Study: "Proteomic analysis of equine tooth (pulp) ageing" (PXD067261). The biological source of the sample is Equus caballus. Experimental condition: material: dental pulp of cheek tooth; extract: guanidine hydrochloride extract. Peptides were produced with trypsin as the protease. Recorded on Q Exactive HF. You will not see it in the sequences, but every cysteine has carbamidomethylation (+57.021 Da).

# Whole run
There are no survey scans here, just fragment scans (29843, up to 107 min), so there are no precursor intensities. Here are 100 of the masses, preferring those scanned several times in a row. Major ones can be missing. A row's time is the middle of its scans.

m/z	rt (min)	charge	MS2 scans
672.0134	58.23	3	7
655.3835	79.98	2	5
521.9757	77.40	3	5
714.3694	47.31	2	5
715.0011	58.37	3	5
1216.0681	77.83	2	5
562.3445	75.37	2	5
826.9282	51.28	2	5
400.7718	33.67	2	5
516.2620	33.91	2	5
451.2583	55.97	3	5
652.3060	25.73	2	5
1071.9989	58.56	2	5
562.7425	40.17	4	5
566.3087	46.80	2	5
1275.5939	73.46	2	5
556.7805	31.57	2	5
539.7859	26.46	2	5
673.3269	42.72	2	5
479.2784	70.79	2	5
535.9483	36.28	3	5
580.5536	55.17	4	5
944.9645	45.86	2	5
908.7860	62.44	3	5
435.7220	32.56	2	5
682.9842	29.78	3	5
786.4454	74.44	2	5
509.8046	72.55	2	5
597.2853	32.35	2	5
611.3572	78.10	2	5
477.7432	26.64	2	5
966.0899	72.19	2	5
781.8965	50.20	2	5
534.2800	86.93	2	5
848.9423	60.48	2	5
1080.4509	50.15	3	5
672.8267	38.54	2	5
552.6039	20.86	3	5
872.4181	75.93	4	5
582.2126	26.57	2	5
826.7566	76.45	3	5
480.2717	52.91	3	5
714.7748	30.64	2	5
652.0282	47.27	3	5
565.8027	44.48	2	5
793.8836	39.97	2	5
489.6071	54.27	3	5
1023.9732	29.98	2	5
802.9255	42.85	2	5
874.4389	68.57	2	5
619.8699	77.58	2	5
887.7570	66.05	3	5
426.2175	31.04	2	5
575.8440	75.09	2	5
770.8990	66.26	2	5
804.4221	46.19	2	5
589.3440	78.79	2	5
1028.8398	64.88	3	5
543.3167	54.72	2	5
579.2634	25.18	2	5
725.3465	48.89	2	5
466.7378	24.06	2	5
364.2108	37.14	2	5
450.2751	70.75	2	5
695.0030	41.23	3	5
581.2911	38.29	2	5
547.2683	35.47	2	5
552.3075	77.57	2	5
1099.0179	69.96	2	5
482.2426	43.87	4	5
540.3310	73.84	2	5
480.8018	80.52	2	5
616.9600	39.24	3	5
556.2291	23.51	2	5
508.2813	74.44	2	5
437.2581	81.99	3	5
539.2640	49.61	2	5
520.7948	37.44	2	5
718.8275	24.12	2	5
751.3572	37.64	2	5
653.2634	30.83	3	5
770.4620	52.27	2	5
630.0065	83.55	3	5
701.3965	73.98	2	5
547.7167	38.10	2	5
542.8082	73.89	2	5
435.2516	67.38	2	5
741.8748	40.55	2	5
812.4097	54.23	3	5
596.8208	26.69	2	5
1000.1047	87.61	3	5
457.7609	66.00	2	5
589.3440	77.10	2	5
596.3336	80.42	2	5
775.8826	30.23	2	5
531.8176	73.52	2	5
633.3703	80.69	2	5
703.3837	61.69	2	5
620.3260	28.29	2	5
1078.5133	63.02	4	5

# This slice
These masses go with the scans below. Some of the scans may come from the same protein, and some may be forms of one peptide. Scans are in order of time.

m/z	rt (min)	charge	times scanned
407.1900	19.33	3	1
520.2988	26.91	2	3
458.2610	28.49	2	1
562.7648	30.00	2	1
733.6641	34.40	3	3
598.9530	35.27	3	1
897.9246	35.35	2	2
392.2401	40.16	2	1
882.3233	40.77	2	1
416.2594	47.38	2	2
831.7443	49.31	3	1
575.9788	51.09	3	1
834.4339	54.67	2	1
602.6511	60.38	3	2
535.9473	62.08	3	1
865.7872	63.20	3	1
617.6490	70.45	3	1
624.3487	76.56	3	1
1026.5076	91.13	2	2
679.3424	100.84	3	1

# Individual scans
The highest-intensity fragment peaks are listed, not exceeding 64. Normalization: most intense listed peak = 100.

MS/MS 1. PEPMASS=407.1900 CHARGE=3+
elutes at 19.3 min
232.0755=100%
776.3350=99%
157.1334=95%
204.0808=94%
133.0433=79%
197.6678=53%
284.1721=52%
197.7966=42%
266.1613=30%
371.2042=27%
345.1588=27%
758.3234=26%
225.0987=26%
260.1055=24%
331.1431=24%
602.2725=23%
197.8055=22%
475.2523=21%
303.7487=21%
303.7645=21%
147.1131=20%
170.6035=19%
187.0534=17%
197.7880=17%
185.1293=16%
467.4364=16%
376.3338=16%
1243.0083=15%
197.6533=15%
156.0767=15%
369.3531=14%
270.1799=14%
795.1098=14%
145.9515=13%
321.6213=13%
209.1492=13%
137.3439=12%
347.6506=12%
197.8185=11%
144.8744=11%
Identified fragments:
776.34: y7
133.04: imm(C(cam))
284.17: y2
266.16: y2-H2O
371.20: y3
345.16: y6++
758.32: y7-H2O
260.11: b2
331.14: b3
602.27: y5
147.11: y1
Peptide: VCALSSCASHK
Chance of being right: 99%

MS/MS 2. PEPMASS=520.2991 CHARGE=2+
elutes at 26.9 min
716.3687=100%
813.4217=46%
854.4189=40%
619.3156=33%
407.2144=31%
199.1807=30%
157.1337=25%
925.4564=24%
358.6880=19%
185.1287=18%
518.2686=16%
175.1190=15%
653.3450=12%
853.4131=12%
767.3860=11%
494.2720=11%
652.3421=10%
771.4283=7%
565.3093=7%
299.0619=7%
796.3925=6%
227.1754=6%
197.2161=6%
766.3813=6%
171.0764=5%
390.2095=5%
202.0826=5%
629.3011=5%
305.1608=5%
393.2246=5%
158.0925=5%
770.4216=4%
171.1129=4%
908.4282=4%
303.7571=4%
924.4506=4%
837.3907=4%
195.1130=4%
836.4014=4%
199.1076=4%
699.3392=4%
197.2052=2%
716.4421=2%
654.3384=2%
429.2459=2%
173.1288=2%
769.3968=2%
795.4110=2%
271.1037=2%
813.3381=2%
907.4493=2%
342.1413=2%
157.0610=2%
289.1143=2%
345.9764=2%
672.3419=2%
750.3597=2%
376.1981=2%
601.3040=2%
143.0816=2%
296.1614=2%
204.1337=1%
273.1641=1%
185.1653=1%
Identified fragments:
716.37: y6
813.42: y7
619.32: y5
407.21: y7++
199.18: a2
358.69: y6++
518.27: y4
175.12: y1
796.39: y7-NH3
227.18: b2
390.21: y3
158.09: y1-NH3
171.11: PT-CO internal
195.11: PP internal
199.11: PT internal
699.34: y6-NH3
795.41: y7-H2O
601.30: y5-H2O
296.16: PPT internal
Peptide: LLPPTQNTR
Chance of being right: 99%
Probably mixed in: IASNSATAFR (2+, m/z 519.27): b2 185.13, y3 393.22, y4 494.27, y5 565.31, y6 652.34, y7 766.38, y8 853.41, y9 924.45

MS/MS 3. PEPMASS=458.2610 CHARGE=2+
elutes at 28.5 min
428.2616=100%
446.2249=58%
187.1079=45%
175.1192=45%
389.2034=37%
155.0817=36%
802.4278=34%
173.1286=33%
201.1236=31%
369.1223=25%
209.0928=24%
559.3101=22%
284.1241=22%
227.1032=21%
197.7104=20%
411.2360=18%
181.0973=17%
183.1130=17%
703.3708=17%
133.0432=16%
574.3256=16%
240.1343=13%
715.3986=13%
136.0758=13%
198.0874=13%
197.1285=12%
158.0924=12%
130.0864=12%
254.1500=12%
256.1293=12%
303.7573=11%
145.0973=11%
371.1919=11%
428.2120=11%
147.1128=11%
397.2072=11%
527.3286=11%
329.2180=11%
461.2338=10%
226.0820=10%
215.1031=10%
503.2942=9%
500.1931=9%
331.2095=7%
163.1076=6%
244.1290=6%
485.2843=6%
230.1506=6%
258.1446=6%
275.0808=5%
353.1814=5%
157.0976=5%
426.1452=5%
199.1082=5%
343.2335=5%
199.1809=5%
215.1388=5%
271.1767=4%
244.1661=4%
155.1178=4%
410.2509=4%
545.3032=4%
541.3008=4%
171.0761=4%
Identified fragments:
173.13: a2
201.12: b2
559.31: y5
183.11: b2-H2O
240.13: b3-H2O
715.40: y7
130.09: y1-NH3
147.11: y1
230.15: a3
258.14: b3
244.17: y2
541.30: y5-H2O
Peptide: TVGVVDTPK
Chance of being right: 70%

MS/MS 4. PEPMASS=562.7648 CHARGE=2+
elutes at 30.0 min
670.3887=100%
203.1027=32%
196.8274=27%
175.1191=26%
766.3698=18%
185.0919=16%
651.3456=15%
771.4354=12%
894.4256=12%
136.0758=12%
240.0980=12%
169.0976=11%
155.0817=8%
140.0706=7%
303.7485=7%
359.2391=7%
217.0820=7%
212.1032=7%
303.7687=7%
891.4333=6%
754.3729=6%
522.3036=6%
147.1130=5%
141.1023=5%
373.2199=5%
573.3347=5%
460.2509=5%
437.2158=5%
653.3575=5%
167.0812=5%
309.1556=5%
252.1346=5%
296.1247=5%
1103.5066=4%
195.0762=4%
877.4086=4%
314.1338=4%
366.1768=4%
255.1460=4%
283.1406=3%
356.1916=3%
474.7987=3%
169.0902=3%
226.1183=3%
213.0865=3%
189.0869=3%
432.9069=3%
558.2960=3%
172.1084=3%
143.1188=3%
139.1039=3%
Identified fragments:
203.10: a2
175.12: y1
766.37: y6
651.35: y5
894.43: y7
136.08: imm(Y)
359.24: y3
522.30: y4
877.41: y7-NH3
213.09: b2-H2O
Peptide: TEQDEYALR
Chance of being right: 99%

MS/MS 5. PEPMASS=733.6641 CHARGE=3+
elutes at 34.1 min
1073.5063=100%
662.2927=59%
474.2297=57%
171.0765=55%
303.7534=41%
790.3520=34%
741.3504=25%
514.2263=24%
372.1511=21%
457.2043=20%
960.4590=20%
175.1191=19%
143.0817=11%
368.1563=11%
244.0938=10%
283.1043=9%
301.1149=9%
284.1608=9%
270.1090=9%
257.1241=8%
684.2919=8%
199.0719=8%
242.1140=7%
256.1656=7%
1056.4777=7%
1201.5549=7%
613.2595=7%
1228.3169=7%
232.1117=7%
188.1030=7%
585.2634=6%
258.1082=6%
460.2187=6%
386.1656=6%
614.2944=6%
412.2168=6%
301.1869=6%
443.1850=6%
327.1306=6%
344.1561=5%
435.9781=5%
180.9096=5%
Identified fragments: -
Peptide: unknown

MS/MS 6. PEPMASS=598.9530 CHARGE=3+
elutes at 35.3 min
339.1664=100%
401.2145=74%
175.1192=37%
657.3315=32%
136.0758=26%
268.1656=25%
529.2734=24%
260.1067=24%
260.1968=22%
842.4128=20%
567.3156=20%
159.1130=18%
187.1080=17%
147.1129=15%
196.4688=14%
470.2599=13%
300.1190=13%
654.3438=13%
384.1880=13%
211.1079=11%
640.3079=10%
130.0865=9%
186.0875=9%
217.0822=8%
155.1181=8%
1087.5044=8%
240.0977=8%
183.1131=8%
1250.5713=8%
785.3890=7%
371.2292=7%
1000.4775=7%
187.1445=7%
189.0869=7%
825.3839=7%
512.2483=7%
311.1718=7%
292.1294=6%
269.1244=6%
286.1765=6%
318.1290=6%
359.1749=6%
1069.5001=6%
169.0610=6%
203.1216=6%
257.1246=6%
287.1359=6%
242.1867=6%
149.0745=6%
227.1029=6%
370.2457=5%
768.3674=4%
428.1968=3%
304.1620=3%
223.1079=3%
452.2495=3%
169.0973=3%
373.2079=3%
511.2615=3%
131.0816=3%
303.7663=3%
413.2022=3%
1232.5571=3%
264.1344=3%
Identified fragments:
401.21: y3
175.12: y1
657.33: y5
136.08: imm(Y)
268.17: b3-H2O
529.27: y4
260.11: MQ internal
842.41: y7
159.11: a2
187.11: b2
384.19: y3-NH3
640.31: y5-NH3
186.09: GQ internal
1087.50: y10
1250.57: y11
785.39: y6
1000.48: y9
825.38: y7-NH3
512.25: y4-NH3
292.13: QY internal
286.18: b3
359.17: VMQ internal
1069.50: y10-H2O
257.12: QQ internal
287.14: y2-NH3
227.10: PE internal
768.37: y6-NH3
304.16: y2
169.10: b2-H2O
511.26: y4-H2O
1232.56: y11-H2O
264.13: QY-CO internal
Peptide: VSVMQYSGTGQQQPER
Chance of being right: 99%

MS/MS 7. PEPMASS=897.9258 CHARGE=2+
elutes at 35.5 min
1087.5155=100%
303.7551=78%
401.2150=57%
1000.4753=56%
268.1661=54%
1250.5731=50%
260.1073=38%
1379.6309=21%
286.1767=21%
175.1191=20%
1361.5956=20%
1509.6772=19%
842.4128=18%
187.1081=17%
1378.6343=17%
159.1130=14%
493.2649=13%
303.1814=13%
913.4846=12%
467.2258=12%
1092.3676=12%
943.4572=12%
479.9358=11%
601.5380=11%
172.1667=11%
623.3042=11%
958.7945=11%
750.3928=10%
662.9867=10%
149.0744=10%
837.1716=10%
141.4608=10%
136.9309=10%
The same neutral mass as scan 6, at another charge and at about the same time. The peaks in common include that scan's b2, b3, y1, y3, y7, y9, y10 and y11.
Identified fragments:
1087.52: y10
401.22: y3
1000.48: y9
268.17: b3-H2O
1250.57: y11
260.11: MQ internal
1379.63: y12 isotope
286.18: b3
175.12: y1
1509.68: y13
842.41: y7
187.11: b2
1378.63: y12
159.11: a2
943.46: y8
Peptide: VSVMQYSGTGQQQPER
Chance of being right: 99%

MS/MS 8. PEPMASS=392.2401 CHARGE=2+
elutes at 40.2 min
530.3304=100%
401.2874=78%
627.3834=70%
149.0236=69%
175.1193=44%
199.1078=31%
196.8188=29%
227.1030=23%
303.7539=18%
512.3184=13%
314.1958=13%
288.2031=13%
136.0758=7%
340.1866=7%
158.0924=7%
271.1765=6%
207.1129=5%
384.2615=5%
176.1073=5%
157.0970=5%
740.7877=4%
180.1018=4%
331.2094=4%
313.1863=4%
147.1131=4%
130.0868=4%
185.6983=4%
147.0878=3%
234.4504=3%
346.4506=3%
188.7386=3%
Identified fragments:
530.33: y4
401.29: y3
627.38: y5
175.12: y1
199.11: PE-CO internal
227.10: PE internal
512.32: y4-H2O
314.20: y5++
288.20: y2
340.19: PEL internal
158.09: y1-NH3
271.18: y2-NH3
384.26: y3-NH3
157.10: b2
Peptide: GVPELLR
Chance of being right: 99%

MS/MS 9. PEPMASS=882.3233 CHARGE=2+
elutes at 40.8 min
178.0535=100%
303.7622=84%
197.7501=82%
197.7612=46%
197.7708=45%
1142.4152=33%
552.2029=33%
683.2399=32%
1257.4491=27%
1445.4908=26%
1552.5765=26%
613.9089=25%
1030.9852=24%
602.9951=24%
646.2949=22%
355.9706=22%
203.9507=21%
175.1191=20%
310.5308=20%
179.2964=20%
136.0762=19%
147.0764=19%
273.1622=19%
Identified fragments: -
Peptide: unidentified

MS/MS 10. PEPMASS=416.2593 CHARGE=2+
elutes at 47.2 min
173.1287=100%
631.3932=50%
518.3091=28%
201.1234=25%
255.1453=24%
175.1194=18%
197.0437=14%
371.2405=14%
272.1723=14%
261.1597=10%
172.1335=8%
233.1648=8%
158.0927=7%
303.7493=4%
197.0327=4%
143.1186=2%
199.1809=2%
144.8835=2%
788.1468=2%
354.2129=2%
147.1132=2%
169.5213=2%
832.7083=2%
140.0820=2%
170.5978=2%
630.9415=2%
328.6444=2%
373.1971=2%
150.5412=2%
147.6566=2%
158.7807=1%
Identified fragments:
173.13: a2
631.39: y5
518.31: y4
201.12: b2
255.15: y2-NH3
175.12: y1
371.24: y3
272.17: y2
261.16: LF internal
233.16: LF-CO internal
158.09: y1-NH3
354.21: y3-NH3
Peptide: SILFVPR
Chance of being right: 99%

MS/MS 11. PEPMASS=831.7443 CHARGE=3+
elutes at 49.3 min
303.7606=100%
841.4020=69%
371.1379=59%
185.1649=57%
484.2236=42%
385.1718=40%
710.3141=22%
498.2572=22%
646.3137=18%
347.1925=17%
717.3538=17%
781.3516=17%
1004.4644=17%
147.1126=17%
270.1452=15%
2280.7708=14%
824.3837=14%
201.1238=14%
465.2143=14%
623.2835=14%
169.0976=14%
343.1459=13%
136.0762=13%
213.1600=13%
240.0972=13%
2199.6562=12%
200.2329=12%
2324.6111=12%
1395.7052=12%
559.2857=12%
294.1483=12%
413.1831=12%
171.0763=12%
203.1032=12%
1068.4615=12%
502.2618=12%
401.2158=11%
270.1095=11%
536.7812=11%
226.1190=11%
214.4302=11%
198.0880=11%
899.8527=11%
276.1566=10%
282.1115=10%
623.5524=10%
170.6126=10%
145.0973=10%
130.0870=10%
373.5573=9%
Identified fragments:
185.16: a2
710.31: y7
646.31: y7-CH4SO
717.35: y8-CH4SO
781.35: y8
1004.46: y11-CH4SO
147.11: y1
465.21: y4
623.28: y6
213.16: b2
559.29: y6-CH4SO
294.15: y2
1068.46: y11
502.26: y5-CH4SO
401.22: y4-CH4SO
130.09: y1-NH3
Peptide: VIPATDLSQQISTAGTEASGTGNM[Oxidation]K
Chance of being right: 90%

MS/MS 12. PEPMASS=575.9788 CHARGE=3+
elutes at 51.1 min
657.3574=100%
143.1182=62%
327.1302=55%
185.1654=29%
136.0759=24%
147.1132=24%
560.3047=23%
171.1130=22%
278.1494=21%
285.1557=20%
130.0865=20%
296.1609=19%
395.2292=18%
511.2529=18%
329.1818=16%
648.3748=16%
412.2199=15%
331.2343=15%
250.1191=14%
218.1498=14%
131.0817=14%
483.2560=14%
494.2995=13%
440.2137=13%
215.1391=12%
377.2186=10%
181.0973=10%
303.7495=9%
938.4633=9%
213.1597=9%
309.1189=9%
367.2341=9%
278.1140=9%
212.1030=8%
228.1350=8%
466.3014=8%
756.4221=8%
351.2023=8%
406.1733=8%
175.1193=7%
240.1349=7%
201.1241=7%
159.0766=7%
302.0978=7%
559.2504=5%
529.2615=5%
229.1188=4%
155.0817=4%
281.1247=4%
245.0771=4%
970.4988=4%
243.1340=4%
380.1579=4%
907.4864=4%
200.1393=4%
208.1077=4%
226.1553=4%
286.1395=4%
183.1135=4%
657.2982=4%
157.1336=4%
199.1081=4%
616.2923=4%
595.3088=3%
Identified fragments:
657.36: y7
143.12: a2
327.13: PGGD internal
136.08: imm(Y)
147.11: y1
560.30: y6
171.11: b2
278.15: PPT-H2O internal
285.16: b3
130.09: y1-NH3
296.16: PPT internal
395.23: PPTV internal
511.25: PGGDLA internal
329.18: y7++
331.23: y3
250.12: NY-CO internal
218.15: y2
494.30: PPTVV internal
440.21: PGGDL internal
181.10: PT-H2O internal
278.11: NY internal
212.10: PGG internal
228.14: IN internal
756.42: y8
406.17: NYQ internal
201.12: y2-NH3
559.25: b5-NH3
229.12: DL internal
155.08: PG internal
970.50: b9
200.14: y2-H2O
286.14: GDL internal
199.11: PT internal
Peptide: GINYQPPTVVPGGDLAK
Chance of being right: 99%

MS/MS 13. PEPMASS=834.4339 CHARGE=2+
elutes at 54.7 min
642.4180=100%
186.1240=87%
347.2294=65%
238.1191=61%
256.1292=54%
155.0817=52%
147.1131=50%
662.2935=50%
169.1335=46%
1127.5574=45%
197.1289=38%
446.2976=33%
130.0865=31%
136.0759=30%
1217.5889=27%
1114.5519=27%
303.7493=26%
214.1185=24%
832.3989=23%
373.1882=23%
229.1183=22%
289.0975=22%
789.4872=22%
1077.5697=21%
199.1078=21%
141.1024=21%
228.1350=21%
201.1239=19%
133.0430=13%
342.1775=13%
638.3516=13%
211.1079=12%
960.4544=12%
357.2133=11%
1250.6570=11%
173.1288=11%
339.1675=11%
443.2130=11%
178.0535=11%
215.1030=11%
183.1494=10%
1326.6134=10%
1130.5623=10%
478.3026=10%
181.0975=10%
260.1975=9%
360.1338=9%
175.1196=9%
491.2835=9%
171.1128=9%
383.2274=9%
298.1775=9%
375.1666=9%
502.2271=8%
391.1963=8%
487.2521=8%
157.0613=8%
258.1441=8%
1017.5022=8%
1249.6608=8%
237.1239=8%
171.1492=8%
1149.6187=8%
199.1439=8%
Identified fragments:
642.42: y6
347.23: y3
238.12: b3-H2O
256.13: b3
155.08: b2
147.11: y1
169.13: PV-CO internal
197.13: PV internal
446.30: y4
130.09: y1-NH3
136.08: imm(Y)
373.19: QFP internal
289.10: CQ internal
789.49: y7
1077.57: y9
199.11: PT internal
228.14: a3
201.12: SL internal
133.04: imm(C(cam))
1250.66: y11 isotope
173.13: SL-CO internal
181.10: PT-H2O internal
260.20: y2
360.13: ACQ internal
171.11: PT-CO internal
383.23: PVVS internal
502.23: b5-H2O
1249.66: y11
171.15: VV-CO internal
199.14: VV internal
Peptide: GPTYTACQFPVVSLK
Chance of being right: 90%

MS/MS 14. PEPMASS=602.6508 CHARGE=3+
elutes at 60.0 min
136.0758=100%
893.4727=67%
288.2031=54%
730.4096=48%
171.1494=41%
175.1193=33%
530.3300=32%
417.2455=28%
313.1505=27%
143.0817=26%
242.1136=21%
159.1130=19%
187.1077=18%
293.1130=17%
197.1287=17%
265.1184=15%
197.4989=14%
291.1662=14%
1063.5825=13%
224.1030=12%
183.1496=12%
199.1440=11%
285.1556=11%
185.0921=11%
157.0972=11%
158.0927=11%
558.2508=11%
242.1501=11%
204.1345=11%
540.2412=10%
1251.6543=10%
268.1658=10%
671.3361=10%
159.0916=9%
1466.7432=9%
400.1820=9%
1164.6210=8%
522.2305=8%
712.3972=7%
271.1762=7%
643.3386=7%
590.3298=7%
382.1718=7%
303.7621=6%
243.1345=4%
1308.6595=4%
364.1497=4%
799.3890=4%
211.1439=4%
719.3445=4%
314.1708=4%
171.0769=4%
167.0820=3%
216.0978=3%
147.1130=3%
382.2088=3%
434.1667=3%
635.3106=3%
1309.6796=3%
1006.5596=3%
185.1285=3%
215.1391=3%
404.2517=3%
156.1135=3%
Identified fragments: -
Peptide: no reliable match
A peptide near this m/z would explain some peaks: AAVPSGASTGIYEALELR (3+, m/z 602.32): b2 143.08, y1 175.12, b3 242.15, y2 288.20, y3 417.25, y4 530.33, y6 730.41, b10 799.39, y7 893.47, y8 1006.56, y9 1063.58, y10 1164.62, y11 1251.65, y14 1466.74

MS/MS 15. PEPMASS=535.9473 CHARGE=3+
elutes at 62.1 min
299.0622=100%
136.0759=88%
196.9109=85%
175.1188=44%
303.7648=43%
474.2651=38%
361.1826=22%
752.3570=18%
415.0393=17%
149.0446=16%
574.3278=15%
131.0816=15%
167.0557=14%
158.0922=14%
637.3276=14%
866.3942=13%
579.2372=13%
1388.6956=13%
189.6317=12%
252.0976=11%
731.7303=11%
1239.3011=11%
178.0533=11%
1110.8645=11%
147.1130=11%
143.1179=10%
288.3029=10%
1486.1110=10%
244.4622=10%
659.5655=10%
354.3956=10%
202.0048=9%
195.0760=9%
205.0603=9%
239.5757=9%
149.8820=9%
Identified fragments:
136.08: imm(Y)
175.12: y1
474.27: y4
361.18: y3
752.36: y6
131.08: a2
158.09: y1-NH3
637.33: y5
866.39: y7
Peptide: SAAGLQVLNDYLADR
Chance of being right: 90%

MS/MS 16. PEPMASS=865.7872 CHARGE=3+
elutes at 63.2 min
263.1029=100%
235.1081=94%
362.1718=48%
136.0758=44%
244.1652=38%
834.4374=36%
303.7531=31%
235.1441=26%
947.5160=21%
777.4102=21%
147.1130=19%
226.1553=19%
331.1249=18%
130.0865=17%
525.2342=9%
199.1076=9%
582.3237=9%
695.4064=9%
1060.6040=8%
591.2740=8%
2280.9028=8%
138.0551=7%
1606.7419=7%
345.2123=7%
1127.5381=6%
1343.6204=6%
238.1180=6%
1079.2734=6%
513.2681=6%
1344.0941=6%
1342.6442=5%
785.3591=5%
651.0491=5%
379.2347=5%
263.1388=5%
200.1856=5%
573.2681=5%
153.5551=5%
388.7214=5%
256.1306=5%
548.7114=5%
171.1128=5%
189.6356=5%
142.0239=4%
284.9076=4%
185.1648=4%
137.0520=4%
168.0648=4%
Identified fragments:
263.10: b2
235.11: a2
362.17: b3
136.08: imm(Y)
244.17: y2
834.44: y8
235.14: VY-CO internal
947.52: y9
777.41: y7
147.11: y1
226.16: y2-H2O
331.12: SQD internal
130.09: y1-NH3
525.23: b4
199.11: PT internal
582.32: PKDQL internal
695.41: PKDQLL internal
1060.60: y10
345.21: y3
238.12: GPT-H2O internal
263.14: VY internal
256.13: GPT internal
171.11: LG internal
Peptide: DFVYVSQDPKDQLLLGPTYATPK
Chance of being right: 90%

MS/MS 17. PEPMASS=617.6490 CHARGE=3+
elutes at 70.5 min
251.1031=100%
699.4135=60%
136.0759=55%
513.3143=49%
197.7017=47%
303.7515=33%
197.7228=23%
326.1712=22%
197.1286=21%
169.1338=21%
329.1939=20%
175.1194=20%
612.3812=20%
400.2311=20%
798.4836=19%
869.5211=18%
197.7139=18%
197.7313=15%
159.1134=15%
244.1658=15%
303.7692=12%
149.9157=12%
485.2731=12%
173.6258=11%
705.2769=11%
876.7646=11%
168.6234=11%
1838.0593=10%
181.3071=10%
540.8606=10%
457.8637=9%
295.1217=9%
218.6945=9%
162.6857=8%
Identified fragments:
251.10: a2
699.41: y7
136.08: imm(Y)
513.31: y5
326.17: PVE internal
197.13: PV internal
169.13: PV-CO internal
329.19: y3
175.12: y1
612.38: y6
400.23: y4
798.48: y8
869.52: y9
Peptide: DYNPVEYTAVSVLAGPR
Chance of being right: 99%

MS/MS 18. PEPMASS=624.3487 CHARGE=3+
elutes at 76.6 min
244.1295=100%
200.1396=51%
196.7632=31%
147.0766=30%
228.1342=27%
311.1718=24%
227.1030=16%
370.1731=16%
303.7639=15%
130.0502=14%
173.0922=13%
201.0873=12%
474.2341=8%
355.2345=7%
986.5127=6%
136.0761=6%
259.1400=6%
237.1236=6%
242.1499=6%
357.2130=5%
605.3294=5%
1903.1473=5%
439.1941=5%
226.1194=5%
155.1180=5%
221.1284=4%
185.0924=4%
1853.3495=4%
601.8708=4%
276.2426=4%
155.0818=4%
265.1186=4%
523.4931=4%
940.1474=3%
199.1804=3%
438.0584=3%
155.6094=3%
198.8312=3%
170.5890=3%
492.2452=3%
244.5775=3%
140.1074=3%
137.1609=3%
Identified fragments:
244.13: y2
200.14: a2
147.08: y1
228.13: b2
311.17: b3-H2O
227.10: y2-NH3
370.17: PSGQ internal
130.05: y1-NH3
474.23: b4-H2O
355.23: LLQ internal
136.08: imm(Y)
237.12: TY-CO internal
242.15: LQ internal
357.21: y3
605.33: b5
226.12: y2-H2O
185.09: PS internal
265.12: TY internal
492.25: b4
Peptide: NITYLPSGQSVLLQLPQ
Chance of being right: 90%

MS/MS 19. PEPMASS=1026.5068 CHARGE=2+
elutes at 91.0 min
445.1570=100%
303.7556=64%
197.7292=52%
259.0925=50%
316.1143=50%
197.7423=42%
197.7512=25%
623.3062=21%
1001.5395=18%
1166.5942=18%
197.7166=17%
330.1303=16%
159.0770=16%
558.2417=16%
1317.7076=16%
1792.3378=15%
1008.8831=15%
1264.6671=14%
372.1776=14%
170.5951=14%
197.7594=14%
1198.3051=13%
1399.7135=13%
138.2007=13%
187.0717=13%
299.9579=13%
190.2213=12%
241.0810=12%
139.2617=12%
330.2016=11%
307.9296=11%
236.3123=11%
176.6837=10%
Identified fragments:
445.16: b4
316.11: b3
623.31: y5
1166.59: y10
330.13: AEE internal
159.08: a2
558.24: b5
372.18: EEI internal
187.07: b2
Peptide: DAEEIISQTIDTITDM[Oxidation]IK
Chance of being right: 90%

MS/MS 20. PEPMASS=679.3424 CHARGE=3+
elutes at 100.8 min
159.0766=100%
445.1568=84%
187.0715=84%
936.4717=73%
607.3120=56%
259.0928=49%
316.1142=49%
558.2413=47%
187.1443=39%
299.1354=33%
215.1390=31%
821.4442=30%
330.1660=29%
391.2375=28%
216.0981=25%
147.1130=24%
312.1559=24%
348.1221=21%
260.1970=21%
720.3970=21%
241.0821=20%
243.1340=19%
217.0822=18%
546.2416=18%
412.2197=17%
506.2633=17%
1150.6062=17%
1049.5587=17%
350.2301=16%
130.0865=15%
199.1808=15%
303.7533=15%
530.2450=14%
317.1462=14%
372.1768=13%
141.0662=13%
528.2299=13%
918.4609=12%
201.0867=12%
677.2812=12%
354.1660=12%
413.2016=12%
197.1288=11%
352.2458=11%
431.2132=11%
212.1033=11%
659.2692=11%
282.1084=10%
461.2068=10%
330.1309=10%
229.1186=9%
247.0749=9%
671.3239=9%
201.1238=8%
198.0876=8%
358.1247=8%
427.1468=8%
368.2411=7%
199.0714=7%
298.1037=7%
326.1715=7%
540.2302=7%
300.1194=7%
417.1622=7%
Relative to scan 19, this peptide measures about 15.99 Da lighter. The peaks in common include that scan's b2, b3, b4 and b5. Shifted by that mass: that scan's y5 to 607.31, y10 to 1150.61.
Identified fragments:
159.08: a2
445.16: b4
187.07: b2
936.47: y8
607.31: y5
259.09: EE internal
316.11: b3
558.24: b5
187.14: TI-CO internal
299.14: SQT-H2O internal
215.14: TI internal
821.44: y7
330.17: TID internal
391.24: y3
216.10: SQ internal
147.11: y1
312.16: TID-H2O internal
348.12: TDM internal
260.20: y2
720.40: y6
241.08: EE-H2O internal
243.13: EI internal
217.08: DT internal
506.26: y4
1150.61: y10
1049.56: y9
130.09: y1-NH3
530.25: a5
317.15: SQT internal
372.18: EEI internal
918.46: y8-H2O
201.09: AE internal
354.17: EEI-H2O internal
197.13: TI-H2O internal
431.21: TIDT internal
461.21: ITDM internal
330.13: AEE internal
229.12: ID internal
247.07: DM internal
671.32: b6
201.12: IS internal
198.09: SQ-H2O internal
427.15: b4-H2O
199.07: DT-H2O internal
298.10: b3-H2O
540.23: b5-H2O
417.16: a4
Peptide: DAEEIISQTIDTITDMIK
Chance of being right: 99%

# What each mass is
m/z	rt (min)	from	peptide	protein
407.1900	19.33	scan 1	VCALSSCASHK	AKR1B1
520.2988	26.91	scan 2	LLPPTQNTR	COL6A1
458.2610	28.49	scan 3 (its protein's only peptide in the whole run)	TVGVVDTPK (uncertain)	SETX, if the peptide is right (rests on one peptide)
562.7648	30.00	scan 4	TEQDEYALR	HADHB
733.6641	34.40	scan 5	not assigned	-
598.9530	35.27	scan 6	VSVMQYSGTGQQQPER	COL6A1
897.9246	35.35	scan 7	VSVMQYSGTGQQQPER	COL6A1
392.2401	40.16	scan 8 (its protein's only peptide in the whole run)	GVPELLR	SLC44A2 (rests on one peptide)
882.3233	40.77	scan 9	not assigned	-
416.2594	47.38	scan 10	SILFVPR	PEPD
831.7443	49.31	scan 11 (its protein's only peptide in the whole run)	VIPATDLSQQISTAGTEASGTGNM[Oxidation]K	PYGL (rests on one peptide)
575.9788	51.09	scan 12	GINYQPPTVVPGGDLAK	TUBA1A
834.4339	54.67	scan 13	GPTYTACQFPVVSLK	ATP1B3
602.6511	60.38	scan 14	not assigned	-
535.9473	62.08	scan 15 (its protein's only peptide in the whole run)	SAAGLQVLNDYLADR	EEF1B2 (rests on one peptide)
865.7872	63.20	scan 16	DFVYVSQDPKDQLLLGPTYATPK	HADHB
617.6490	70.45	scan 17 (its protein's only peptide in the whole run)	DYNPVEYTAVSVLAGPR	NUDT9 (rests on one peptide)
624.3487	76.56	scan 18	NITYLPSGQSVLLQLPQ	PHB1
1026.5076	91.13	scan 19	DAEEIISQTIDTITDM[Oxidation]IK	COL6A1
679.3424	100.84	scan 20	DAEEIISQTIDTITDMIK	COL6A1

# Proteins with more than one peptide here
- Scans 2, 6, 7, 19 and 20: 3 peptides of Collagen alpha-1(VI) chain (COL6A1, A0A3Q2KM06). These scans cover residues 223-240, 714-722 and 872-887 of its 1027 residues.
- Scans 4 and 16: 2 peptides of Trifunctional enzyme subunit beta, mitochondrial (HADHB, A0A9L0RW11). These scans cover residues 317-325 and 417-439 of its 552 residues.